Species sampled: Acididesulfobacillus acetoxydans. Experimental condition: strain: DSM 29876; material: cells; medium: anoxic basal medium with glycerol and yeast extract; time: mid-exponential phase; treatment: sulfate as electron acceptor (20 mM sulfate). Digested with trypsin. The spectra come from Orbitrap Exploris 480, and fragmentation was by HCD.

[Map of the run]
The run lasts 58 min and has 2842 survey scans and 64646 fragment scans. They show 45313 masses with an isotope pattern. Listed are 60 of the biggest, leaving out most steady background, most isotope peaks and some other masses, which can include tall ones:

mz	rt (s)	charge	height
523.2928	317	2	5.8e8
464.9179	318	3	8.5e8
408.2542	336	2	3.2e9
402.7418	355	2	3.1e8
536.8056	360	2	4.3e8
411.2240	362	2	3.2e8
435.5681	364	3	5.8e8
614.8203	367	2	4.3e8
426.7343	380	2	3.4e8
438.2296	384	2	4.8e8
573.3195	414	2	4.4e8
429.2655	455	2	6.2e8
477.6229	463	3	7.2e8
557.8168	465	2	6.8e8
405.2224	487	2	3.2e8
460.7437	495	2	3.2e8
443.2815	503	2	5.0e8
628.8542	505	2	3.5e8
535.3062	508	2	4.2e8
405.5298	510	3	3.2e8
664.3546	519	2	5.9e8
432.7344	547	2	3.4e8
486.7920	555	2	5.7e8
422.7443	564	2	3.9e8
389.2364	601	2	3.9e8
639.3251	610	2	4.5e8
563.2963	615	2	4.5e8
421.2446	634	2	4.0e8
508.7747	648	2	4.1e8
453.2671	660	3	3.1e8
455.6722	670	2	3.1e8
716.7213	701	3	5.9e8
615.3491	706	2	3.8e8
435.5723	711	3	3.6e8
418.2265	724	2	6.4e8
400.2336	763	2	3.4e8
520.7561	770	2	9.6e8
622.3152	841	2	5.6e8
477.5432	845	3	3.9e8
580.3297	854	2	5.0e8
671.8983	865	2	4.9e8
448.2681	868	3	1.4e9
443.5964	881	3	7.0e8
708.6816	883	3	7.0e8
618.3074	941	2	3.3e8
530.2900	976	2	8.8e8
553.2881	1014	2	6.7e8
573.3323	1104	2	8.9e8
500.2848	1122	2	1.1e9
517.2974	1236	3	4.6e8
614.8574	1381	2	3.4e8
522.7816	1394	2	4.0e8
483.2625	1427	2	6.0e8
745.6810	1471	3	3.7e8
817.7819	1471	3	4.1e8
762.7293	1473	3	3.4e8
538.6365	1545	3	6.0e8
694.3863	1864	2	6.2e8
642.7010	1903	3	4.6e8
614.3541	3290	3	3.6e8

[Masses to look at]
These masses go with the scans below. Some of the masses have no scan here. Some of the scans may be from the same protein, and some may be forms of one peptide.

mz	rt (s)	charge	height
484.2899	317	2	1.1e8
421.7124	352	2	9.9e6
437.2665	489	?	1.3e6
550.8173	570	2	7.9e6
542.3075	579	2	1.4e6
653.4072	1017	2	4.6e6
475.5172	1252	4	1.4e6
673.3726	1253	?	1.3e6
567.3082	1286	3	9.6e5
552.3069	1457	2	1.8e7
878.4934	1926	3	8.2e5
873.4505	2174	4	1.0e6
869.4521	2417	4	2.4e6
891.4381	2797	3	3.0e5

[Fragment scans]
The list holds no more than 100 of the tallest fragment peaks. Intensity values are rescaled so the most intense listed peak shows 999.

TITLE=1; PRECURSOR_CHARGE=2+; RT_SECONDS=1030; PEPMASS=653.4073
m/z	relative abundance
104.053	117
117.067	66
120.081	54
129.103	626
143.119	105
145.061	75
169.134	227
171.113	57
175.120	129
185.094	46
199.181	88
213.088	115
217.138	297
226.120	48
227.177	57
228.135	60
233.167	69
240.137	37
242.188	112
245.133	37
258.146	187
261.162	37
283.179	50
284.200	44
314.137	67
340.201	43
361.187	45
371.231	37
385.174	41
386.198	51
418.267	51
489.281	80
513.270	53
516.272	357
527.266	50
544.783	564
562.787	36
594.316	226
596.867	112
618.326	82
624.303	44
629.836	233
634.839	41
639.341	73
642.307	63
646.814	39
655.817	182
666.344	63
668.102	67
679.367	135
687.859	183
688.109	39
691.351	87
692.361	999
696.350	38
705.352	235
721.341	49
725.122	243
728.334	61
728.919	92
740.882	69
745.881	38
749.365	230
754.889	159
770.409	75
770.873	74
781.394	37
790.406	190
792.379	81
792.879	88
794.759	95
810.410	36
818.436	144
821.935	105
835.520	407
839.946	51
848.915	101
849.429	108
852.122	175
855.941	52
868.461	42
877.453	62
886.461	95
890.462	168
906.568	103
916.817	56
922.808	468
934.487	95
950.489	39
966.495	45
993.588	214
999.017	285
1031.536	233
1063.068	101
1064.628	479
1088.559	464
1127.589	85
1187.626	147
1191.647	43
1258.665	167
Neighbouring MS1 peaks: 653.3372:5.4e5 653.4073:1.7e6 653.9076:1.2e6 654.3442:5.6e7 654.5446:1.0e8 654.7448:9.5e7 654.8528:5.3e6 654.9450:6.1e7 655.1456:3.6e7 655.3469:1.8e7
Likeliest peptide: LKASAPSLHILR
Confidence: 90%
Protein: Stage IV sporulation protein A (DEACI_2607, A0A8S0Y3G1)
Peak annotations:
  175.120 y1
  242.188 b2
  418.267 y7^2
  596.867 y11^2
  835.520 y7
  993.588 y9
  1064.628 y10
Apparently also in the isolation window: SGIIMPDTAKEKPQEGEVVAVGPGKMEKGER, 5+, precursor 654.34. Ions: b2 145.061, b3 258.146, y3 361.187, b4 371.231, y4 489.281, y5 618.326, y6 749.365, y8 934.487, y9 1031.536, y10 1088.559, y11 1187.626, y12 1258.665

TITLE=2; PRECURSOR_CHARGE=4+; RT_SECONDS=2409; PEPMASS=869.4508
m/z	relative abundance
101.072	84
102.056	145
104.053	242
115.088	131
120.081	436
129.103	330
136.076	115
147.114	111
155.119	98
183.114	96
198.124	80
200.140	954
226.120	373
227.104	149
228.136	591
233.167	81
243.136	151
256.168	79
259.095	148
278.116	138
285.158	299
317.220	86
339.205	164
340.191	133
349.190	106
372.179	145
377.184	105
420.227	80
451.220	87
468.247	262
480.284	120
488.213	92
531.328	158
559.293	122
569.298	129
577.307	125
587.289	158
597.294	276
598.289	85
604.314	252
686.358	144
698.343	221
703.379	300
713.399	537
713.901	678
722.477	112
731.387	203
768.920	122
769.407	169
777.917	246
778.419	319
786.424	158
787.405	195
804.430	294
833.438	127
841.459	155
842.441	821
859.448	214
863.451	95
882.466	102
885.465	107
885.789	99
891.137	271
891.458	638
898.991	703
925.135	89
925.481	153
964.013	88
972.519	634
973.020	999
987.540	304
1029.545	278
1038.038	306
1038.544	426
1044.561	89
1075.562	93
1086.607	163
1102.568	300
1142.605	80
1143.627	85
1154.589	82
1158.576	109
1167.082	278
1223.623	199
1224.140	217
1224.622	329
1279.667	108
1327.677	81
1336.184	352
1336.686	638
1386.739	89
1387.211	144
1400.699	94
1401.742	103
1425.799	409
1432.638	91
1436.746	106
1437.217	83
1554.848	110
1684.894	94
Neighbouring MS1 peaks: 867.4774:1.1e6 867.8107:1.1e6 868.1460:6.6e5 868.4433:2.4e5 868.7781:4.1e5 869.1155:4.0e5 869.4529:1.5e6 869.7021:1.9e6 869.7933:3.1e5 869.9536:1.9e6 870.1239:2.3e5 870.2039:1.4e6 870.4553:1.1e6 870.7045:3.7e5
Likeliest peptide: NIGYGVVTPQLEEMFLEEPELVKQGGHYGIK
Confidence: 99%
Protein: Stage IV sporulation protein A (DEACI_2607, A0A8S0Y3G1)
Peak annotations:
  101.072 Imm-Q
  102.056 Imm-E
  104.053 Imm-M
  120.081 Imm-F
  129.103 y1-H2O
  136.076 Imm-Y
  147.114 y1
  198.124 PQ-CO internal
  200.140 a2
  226.120 PQ internal
  227.104 EP internal
  228.136 b2
  243.136 LE internal
  256.168 GVV internal
  259.095 EE internal
  278.116 GYG internal
  285.158 b3
  317.220 y3
  339.205 PQL internal
  340.191 PEL internal
  372.179 LEE internal
  377.184 GYGV internal
  468.247 PQLE internal
  480.284 y4
  488.213 b5-NH3
  587.289 b6-NH3
  597.294 PQLEE internal
  604.314 b6
  686.358 b7-NH3
  703.379 b7
  713.399 y13^2
  713.901 y13^2 isotope
  731.387 y7
  768.920 y14-H2O^2
  769.407 y14-NH3^2
  777.917 y14^2
  778.419 y14^2 isotope
  786.424 b8-H2O
  787.405 b8-NH3
  804.430 b8
  833.438 y15-H2O^2
  842.441 y15^2
  859.448 y8
  898.991 y16^2
  964.013 y17-NH3^2
  972.519 y17^2
  973.020 y17^2 isotope
  987.540 y9
  1029.545 b10
  1038.038 y18^2
  1038.544 y18^2 isotope
  1086.607 y10
  1102.568 y19^2
  1158.576 y20-NH3^2
  1167.082 y20^2
  1223.623 y21^2
  1327.677 y23-NH3^2
  1336.184 y23^2
  1336.686 y23^2 isotope
  1400.699 b13
  1425.799 y13
  1554.848 y14

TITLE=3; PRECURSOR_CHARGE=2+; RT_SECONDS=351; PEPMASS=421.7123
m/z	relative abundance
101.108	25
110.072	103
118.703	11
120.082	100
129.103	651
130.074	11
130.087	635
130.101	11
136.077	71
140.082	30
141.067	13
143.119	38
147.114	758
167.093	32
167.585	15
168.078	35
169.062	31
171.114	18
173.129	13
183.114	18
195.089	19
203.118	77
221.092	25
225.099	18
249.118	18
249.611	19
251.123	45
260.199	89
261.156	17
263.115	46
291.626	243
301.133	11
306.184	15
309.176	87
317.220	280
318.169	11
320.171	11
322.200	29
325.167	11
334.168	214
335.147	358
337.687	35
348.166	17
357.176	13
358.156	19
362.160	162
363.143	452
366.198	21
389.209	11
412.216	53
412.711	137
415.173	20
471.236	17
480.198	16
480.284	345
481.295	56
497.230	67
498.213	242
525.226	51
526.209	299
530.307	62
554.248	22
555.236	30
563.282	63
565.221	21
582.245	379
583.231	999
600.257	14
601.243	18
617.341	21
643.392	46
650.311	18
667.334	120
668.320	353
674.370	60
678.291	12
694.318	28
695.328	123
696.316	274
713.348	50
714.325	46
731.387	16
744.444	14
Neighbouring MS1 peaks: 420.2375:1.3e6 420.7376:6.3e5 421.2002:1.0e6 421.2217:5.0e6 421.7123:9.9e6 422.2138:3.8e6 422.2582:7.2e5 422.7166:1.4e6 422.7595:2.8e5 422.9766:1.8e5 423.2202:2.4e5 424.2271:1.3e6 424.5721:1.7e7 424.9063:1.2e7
Relative to scan 2, the neutral mass is about 2632.36 Da lighter. Shared peaks include scan 2's y1, y3, y4 and y7.
Likeliest peptide: (pyro)-QGGHYGIK
Confidence: 99%
Protein: Stage IV sporulation protein A (DEACI_2607, A0A8S0Y3G1)
Peak annotations:
  101.108 Imm-K
  110.072 Imm-H
  129.103 y1-H2O
  130.087 y1-NH3
  136.077 Imm-Y
  141.067 a2
  143.119 GI-CO internal
  147.114 y1
  167.093 GH-CO internal
  169.062 b2
  171.114 GI internal
  195.089 GH internal
  221.092 YG internal
  260.199 y2
  301.133 HY internal
  309.176 y5^2
  317.220 y3
  335.147 a4
  337.687 y6^2
  358.156 GHY internal
  363.143 b4
  366.198 y7^2
  412.711 p-H2O^2
  415.173 GGHY internal
  471.236 HYGI internal
  480.284 y4
  498.213 a5
  526.209 b5
  555.236 a6
  565.221 b6-H2O
  583.231 b6
  617.341 y5
  668.320 a7
  674.370 y6
  696.316 b7
  731.387 y7

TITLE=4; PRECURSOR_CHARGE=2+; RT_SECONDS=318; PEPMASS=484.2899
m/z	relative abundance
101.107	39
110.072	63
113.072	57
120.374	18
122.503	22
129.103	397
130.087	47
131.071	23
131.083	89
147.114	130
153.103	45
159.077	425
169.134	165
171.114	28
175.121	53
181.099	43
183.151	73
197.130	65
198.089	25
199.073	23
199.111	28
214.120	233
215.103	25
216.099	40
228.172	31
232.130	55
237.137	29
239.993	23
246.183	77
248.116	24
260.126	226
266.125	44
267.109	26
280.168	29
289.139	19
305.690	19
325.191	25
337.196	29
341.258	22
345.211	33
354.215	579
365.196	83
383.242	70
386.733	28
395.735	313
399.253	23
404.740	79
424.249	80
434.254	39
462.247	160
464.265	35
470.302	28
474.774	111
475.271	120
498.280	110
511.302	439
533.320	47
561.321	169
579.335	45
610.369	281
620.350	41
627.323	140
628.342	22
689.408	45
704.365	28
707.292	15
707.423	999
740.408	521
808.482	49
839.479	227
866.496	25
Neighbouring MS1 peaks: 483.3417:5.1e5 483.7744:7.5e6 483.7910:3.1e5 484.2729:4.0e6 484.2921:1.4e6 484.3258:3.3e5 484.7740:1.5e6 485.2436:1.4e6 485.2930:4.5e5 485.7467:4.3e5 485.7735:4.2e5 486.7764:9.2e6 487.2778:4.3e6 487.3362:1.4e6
Likeliest peptide: KVIESVHR
Confidence: 99%
Protein: Stage IV sporulation protein A (DEACI_2607, A0A8S0Y3G1)
Peak annotations:
  101.107 a1
  110.072 Imm-H
  175.121 y1
  228.172 b2
  341.258 b3
  470.302 b4
  498.280 y4
  627.323 y5
  740.408 y6
  839.479 y7
Apparently also in the isolation window: TGTPVGAHVK, 2+, precursor 483.77. Ions: y1 147.114, b2 159.077, y2 246.183, b3 260.126, y3 383.242, y5 511.302, y6 610.369, y7 707.423

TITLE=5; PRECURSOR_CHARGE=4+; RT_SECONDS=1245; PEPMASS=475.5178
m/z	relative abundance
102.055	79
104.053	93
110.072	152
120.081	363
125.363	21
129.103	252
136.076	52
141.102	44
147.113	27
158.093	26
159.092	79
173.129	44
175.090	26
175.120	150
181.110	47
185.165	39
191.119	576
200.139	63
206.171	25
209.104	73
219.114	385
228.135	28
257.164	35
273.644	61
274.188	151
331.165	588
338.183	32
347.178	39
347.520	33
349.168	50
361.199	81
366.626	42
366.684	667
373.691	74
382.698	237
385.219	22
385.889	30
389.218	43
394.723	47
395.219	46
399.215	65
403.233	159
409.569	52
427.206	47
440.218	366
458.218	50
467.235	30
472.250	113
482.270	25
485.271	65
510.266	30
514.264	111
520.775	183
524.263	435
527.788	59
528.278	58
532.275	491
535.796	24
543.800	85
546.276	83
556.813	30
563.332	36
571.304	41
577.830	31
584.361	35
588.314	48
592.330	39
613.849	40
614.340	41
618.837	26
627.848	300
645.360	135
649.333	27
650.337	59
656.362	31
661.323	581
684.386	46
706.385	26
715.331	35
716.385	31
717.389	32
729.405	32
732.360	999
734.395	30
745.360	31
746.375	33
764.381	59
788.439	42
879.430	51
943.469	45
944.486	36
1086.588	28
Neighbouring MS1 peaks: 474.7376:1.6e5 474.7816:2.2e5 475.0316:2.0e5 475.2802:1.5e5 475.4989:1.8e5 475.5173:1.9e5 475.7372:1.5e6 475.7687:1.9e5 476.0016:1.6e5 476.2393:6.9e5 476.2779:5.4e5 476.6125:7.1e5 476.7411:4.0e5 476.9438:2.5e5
Likeliest peptide: AKKEWDKLSPAIEEVR
Confidence: 99%
Protein: Stage IV sporulation protein A (DEACI_2607, A0A8S0Y3G1)
Peak annotations:
  102.055 Imm-E
  158.093 y1-NH3
  159.092 Imm-W
  175.120 y1
  200.139 b2
  257.164 y2-NH3
  274.188 y2
  385.219 y3-H2O
  395.219 b10^3
  403.233 y3
  514.264 y4-H2O
  532.275 y4
  543.800 b9^2
  592.330 b10^2
  618.837 b11-H2O^2
  627.848 b11^2
  645.360 y5
  684.386 b12^2
  716.385 y6
  1086.588 b9
Apparently also in the isolation window: AFAHYRW, 2+, precursor 475.74. Ions: b2 219.114, y2 361.199, b4 427.206, y3 524.263, y4 661.323, y5 732.360, b6 746.375, y6 879.430

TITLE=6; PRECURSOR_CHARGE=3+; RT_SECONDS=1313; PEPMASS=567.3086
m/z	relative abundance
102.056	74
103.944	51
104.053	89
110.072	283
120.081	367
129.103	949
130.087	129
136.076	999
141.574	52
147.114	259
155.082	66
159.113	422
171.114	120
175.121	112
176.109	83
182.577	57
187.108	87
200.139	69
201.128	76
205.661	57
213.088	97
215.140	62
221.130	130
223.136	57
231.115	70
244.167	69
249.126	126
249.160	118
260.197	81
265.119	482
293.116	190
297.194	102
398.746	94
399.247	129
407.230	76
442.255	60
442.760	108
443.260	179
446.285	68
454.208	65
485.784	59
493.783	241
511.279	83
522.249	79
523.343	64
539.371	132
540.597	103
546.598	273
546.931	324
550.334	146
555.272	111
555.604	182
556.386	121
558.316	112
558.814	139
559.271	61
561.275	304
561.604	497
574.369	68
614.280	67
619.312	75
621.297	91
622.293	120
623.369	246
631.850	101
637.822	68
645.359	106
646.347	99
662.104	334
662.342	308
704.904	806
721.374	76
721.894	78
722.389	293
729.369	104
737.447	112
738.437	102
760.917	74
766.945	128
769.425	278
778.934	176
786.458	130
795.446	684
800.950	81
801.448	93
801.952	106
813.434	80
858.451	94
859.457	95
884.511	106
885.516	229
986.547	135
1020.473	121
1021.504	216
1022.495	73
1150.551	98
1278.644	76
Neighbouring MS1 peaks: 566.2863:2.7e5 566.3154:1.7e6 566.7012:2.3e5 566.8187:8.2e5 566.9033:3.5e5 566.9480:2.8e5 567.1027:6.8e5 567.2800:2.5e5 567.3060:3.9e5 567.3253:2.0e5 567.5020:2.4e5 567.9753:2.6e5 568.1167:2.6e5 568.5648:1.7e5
Likeliest peptide: KEWDKLSPAIEEVR
Confidence: 90%
Protein: Stage IV sporulation protein A (DEACI_2607, A0A8S0Y3G1)
Peak annotations:
  102.056 Imm-E
  175.121 y1
  407.230 y7^2
  645.359 y5
  721.894 y12^2
  795.446 y7-H2O

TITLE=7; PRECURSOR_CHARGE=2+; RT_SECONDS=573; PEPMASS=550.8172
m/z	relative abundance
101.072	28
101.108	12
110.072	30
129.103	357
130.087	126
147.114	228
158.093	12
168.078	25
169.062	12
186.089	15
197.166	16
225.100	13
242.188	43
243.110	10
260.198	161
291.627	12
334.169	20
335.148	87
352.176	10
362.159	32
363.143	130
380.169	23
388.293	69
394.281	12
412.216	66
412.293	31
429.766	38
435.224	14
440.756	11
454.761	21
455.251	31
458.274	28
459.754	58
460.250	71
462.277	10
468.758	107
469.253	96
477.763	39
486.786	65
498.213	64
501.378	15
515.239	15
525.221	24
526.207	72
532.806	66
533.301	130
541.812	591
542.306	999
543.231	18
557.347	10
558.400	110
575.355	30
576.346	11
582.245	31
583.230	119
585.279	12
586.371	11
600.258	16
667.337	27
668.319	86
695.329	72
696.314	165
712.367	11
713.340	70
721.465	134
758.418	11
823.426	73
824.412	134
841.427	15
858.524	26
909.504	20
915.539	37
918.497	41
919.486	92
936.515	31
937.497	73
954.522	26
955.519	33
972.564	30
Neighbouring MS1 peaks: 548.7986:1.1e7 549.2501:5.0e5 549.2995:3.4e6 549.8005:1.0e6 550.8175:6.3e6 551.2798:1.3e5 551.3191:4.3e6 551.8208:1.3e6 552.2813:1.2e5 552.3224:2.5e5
Relative to scan 3, this peptide measures about 258.21 Da heavier. Recurring here: scan 3's y1 and y2. Moved by the same mass: that scan's b6 to 841.427 (b8 here), b7 to 954.522 (b9 here).
Likeliest peptide: QGGHYGIKLK
Confidence: 99%
Protein: Stage IV sporulation protein A (DEACI_2607, A0A8S0Y3G1)
Peak annotations:
  101.072 a1
  101.108 Imm-K
  110.072 Imm-H
  129.103 y1-H2O
  130.087 y1-NH3
  147.114 y1
  158.093 a2
  168.078 b2-H2O
  169.062 b2-NH3
  186.089 b2
  225.100 b3-H2O
  242.188 y2-H2O
  243.110 b3
  260.198 y2
  291.627 b6-H2O^2
  352.176 a4
  362.159 b4-H2O
  363.143 b4-NH3
  380.169 b4
  388.293 y3
  412.216 b8-H2O^2
  412.293 GIKL internal
  429.766 y7^2
  458.274 y8^2
  468.758 b9-H2O^2
  469.253 b9-NH3^2
  477.763 b9^2
  486.786 y9^2
  501.378 y4
  515.239 a5
  525.221 b5-H2O
  526.207 b5-NH3
  541.812 p-H2O^2
  542.306 p-NH3^2
  543.231 b5
  558.400 y5
  582.245 b6-H2O
  583.230 b6-NH3
  600.258 b6
  695.329 b7-H2O
  696.314 b7-NH3
  713.340 b7
  721.465 y6
  823.426 b8-H2O
  824.412 b8-NH3
  841.427 b8
  858.524 y7
  915.539 y8
  936.515 b9-H2O
  937.497 b9-NH3
  954.522 b9
  972.564 y9

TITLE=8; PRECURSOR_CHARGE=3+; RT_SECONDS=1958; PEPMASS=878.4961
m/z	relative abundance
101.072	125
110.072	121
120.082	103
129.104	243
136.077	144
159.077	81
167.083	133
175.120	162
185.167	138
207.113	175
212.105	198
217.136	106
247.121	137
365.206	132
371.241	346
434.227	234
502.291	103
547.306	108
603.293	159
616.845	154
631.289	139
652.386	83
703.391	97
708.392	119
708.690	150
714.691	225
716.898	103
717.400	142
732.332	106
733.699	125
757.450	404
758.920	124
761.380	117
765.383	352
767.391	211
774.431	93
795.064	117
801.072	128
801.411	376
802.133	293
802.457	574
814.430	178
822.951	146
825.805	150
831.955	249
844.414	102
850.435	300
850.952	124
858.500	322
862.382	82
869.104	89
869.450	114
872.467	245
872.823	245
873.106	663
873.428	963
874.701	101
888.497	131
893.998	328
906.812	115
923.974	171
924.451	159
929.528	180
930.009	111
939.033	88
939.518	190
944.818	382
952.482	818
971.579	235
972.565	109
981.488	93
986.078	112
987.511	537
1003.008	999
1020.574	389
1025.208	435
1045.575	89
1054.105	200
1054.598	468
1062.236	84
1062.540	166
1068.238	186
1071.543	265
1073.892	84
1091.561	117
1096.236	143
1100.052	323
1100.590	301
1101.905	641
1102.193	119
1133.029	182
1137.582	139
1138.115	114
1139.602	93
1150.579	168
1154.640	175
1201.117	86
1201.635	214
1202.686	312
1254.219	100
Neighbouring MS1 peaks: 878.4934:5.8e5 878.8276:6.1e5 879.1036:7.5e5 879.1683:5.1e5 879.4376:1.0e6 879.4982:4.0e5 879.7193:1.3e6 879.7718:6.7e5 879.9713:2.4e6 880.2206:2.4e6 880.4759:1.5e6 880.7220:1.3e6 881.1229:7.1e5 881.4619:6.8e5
Likeliest peptide: ASAPSLHILRADVTTEITPLIGTEK
Confidence: 99%
Protein: Stage IV sporulation protein A (DEACI_2607, A0A8S0Y3G1)
Peak annotations:
  110.072 Imm-H
  129.104 y1-H2O
  159.077 b2
  212.105 b3-H2O
  434.227 y4
  547.306 y5
  616.845 b12^2
  708.392 b14-NH3^2
  716.898 b14^2
  717.400 b14^2 isotope
  757.450 y7
  758.920 y14^2
  822.951 b16-H2O^2
  825.805 y23^3
  831.955 b16^2
  858.500 y8
  872.467 y16^2
  872.823 p-NH3^3
  888.497 b17^2
  930.009 b18-H2O^2
  939.033 b18^2
  971.579 y9
  1045.575 y19-NH3^2
  1054.105 y19^2
  1054.598 y19^2 isotope
  1202.686 y22^2

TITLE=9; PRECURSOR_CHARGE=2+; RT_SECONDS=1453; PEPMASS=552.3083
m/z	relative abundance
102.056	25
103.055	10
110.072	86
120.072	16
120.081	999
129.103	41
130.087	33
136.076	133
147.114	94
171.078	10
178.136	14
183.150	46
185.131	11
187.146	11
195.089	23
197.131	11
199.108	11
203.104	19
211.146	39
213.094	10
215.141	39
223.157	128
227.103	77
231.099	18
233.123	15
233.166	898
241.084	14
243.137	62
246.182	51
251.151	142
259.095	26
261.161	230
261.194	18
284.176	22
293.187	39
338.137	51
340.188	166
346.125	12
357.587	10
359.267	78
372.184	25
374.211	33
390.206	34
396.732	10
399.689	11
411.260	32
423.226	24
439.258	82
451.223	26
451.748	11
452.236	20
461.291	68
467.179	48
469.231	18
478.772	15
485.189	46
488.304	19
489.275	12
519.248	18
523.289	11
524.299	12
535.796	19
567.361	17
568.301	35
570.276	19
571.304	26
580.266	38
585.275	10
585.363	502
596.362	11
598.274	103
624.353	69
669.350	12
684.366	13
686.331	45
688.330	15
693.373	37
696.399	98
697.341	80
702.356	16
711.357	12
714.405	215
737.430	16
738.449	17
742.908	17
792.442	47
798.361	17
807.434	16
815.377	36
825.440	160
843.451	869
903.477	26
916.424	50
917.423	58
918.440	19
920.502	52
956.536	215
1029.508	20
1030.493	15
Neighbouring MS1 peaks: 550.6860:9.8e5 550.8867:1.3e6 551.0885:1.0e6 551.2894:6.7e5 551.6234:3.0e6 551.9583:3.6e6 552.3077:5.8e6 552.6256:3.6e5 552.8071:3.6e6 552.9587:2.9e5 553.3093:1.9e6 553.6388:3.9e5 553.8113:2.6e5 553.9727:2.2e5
Likeliest peptide: FLEEPELVK
Confidence: 99%
Protein: Stage IV sporulation protein A (DEACI_2607, A0A8S0Y3G1)
Peak annotations:
  102.056 Imm-E
  120.081 Imm-F
  129.103 y1-H2O
  130.087 y1-NH3
  147.114 y1
  199.108 EP-CO internal
  215.141 LE-CO internal
  227.103 EP internal
  231.099 EE-CO internal
  233.166 a2
  241.084 EE-H2O internal
  243.137 LE internal
  246.182 y2
  259.095 EE internal
  261.161 b2
  293.187 y5^2
  340.188 PEL internal
  359.267 y3
  390.206 b3
  439.258 PELV internal
  469.231 LEEP internal
  478.772 y8^2
  485.189 EEPE internal
  519.248 b4
  585.363 y5
  696.399 y6-H2O
  714.405 y6
  825.440 y7-H2O
  843.451 y7
  956.536 y8

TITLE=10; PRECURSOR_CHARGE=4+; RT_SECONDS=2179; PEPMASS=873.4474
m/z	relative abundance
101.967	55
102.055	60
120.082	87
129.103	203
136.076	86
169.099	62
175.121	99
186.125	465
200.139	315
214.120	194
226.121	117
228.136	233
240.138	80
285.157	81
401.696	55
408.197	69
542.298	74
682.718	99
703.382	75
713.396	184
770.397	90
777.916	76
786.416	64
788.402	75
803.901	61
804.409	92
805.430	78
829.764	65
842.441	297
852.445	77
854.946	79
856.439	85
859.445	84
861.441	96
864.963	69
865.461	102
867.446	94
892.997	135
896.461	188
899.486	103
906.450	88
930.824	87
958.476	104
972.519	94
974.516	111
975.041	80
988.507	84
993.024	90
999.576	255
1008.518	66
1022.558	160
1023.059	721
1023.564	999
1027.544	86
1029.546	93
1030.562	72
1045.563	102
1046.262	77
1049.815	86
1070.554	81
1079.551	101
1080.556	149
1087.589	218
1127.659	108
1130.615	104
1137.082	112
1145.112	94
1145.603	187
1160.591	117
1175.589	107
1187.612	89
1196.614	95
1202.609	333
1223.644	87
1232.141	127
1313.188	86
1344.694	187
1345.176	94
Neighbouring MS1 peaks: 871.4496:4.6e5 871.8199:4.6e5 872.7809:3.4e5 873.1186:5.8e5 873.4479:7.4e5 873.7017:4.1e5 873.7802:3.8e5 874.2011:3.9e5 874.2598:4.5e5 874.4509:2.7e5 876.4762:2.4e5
Against scan 2, this peptide measures about 15.99 Da heavier. The peaks in common include scan 2's b3, b7, b10, y8, y13^2, y14^2, y15^2 and y17^2.
Likeliest peptide: NIGYGVVTPQLEEM(ox)FLEEPELVKQGGHYGIK
Confidence: 90%
Protein: Stage IV sporulation protein A (DEACI_2607, A0A8S0Y3G1)
Peak annotations:
  102.055 Imm-E
  120.082 Imm-F
  129.103 y1-H2O
  136.076 Imm-Y
  200.139 a2
  228.136 b2
  285.157 b3
  703.382 b7
  713.396 y13^2
  777.916 y14^2
  786.416 b8-H2O
  842.441 y15^2
  859.445 y8
  896.461 y23^3
  972.519 y17^2
  1029.546 b10

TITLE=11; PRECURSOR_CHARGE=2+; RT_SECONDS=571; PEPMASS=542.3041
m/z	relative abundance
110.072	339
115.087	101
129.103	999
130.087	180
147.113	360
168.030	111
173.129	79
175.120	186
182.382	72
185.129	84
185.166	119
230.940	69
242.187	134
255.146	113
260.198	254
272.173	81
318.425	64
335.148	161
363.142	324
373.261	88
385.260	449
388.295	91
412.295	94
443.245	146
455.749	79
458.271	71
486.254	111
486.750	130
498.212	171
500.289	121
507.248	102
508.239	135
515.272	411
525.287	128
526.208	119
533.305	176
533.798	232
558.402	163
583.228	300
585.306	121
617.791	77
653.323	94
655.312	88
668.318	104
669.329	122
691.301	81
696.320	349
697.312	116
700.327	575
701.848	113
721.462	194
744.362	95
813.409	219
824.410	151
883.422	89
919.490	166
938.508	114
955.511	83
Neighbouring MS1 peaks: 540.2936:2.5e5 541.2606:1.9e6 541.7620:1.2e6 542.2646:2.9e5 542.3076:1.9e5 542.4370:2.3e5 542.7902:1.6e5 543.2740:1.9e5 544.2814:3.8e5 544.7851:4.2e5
Relative to scan 7, the neutral mass is about 17.03 Da lighter. Shared peaks include that scan's y1, y2, y3, y5, y6 and y8^2. Shifted by that mass: scan 7's b4 to 363.142, b5 to 526.208, b6 to 583.228, b7 to 696.320, b8 to 824.410.
Likeliest peptide: (pyro)-QGGHYGIKLK
Confidence: 99%
Protein: Stage IV sporulation protein A (DEACI_2607, A0A8S0Y3G1)
Peak annotations:
  110.072 Imm-H
  129.103 y1-H2O
  130.087 y1-NH3
  147.113 y1
  242.187 y2-H2O
  260.198 y2
  335.148 a4
  363.142 b4
  388.295 y3
  412.295 GIKL internal
  458.271 y8^2
  498.212 a5
  526.208 b5
  533.305 p-H2O^2
  558.402 y5
  583.228 b6
  668.318 a7
  696.320 b7
  721.462 y6
  824.410 b8
  919.490 b9-H2O

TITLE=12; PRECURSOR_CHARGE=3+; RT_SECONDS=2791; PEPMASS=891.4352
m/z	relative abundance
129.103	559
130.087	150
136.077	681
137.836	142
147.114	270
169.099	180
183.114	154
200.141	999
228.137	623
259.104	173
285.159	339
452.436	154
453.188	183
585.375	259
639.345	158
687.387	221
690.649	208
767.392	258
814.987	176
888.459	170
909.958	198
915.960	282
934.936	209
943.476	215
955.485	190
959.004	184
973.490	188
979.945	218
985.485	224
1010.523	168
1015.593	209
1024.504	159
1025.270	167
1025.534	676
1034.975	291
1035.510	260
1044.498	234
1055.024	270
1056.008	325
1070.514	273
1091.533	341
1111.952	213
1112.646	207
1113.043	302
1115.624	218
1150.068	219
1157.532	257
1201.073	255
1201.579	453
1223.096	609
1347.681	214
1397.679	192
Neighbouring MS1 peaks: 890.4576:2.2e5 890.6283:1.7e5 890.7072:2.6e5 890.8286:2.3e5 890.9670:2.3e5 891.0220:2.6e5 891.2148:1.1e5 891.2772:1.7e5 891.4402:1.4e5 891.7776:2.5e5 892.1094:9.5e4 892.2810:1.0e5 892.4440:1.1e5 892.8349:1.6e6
Likeliest peptide: NIGYGVVTPQLEEMFLEEPELVK and a calcium ion in place of two protons (+37.947 Da), position not fixed by the fragments
Confidence: 35%
Protein: Stage IV sporulation protein A (DEACI_2607, A0A8S0Y3G1), if the peptide is right
Peak annotations:
  129.103 y1-H2O
  130.087 y1-NH3
  136.077 Imm-Y
  147.114 y1
  200.141 a2
  228.137 b2
  285.159 b3
  585.375 y5
  934.936 y15^2
  985.485 y16^2
  1034.975 y17^2
  1113.043 y19^2
  1223.096 y21^2

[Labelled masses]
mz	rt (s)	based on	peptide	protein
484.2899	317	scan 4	KVIESVHR	Stage IV sporulation protein A (A0A8S0Y3G1)
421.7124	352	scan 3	(pyro)-QGGHYGIK	Stage IV sporulation protein A (A0A8S0Y3G1)
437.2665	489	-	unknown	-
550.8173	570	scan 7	QGGHYGIKLK	Stage IV sporulation protein A (A0A8S0Y3G1)
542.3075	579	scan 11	(pyro)-QGGHYGIKLK	Stage IV sporulation protein A (A0A8S0Y3G1)
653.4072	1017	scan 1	LKASAPSLHILR	Stage IV sporulation protein A (A0A8S0Y3G1)
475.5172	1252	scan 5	AKKEWDKLSPAIEEVR	Stage IV sporulation protein A (A0A8S0Y3G1)
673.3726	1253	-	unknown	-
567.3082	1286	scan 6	KEWDKLSPAIEEVR	Stage IV sporulation protein A (A0A8S0Y3G1)
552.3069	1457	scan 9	FLEEPELVK	Stage IV sporulation protein A (A0A8S0Y3G1)
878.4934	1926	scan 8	ASAPSLHILRADVTTEITPLIGTEK	Stage IV sporulation protein A (A0A8S0Y3G1)
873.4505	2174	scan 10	NIGYGVVTPQLEEM(ox)FLEEPELVKQGGHYGIK	Stage IV sporulation protein A (A0A8S0Y3G1)
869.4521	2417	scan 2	NIGYGVVTPQLEEMFLEEPELVKQGGHYGIK	Stage IV sporulation protein A (A0A8S0Y3G1)
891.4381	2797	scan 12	NIGYGVVTPQLEEMFLEEPELVK with a calcium ion in place of two protons (+37.947 Da); the site is not settled (only a guess)	Stage IV sporulation protein A (A0A8S0Y3G1), if the peptide is right

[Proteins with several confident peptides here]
- Scans 1, 2, 3, 4, 5, 6, 7, 8, 9, 10 and 11: 9 peptides of Stage IV sporulation protein A (DEACI_2607, A0A8S0Y3G1). These scans cover residues 270-277 and 348-421 of its 494 residues. Scan 12 may belong here too.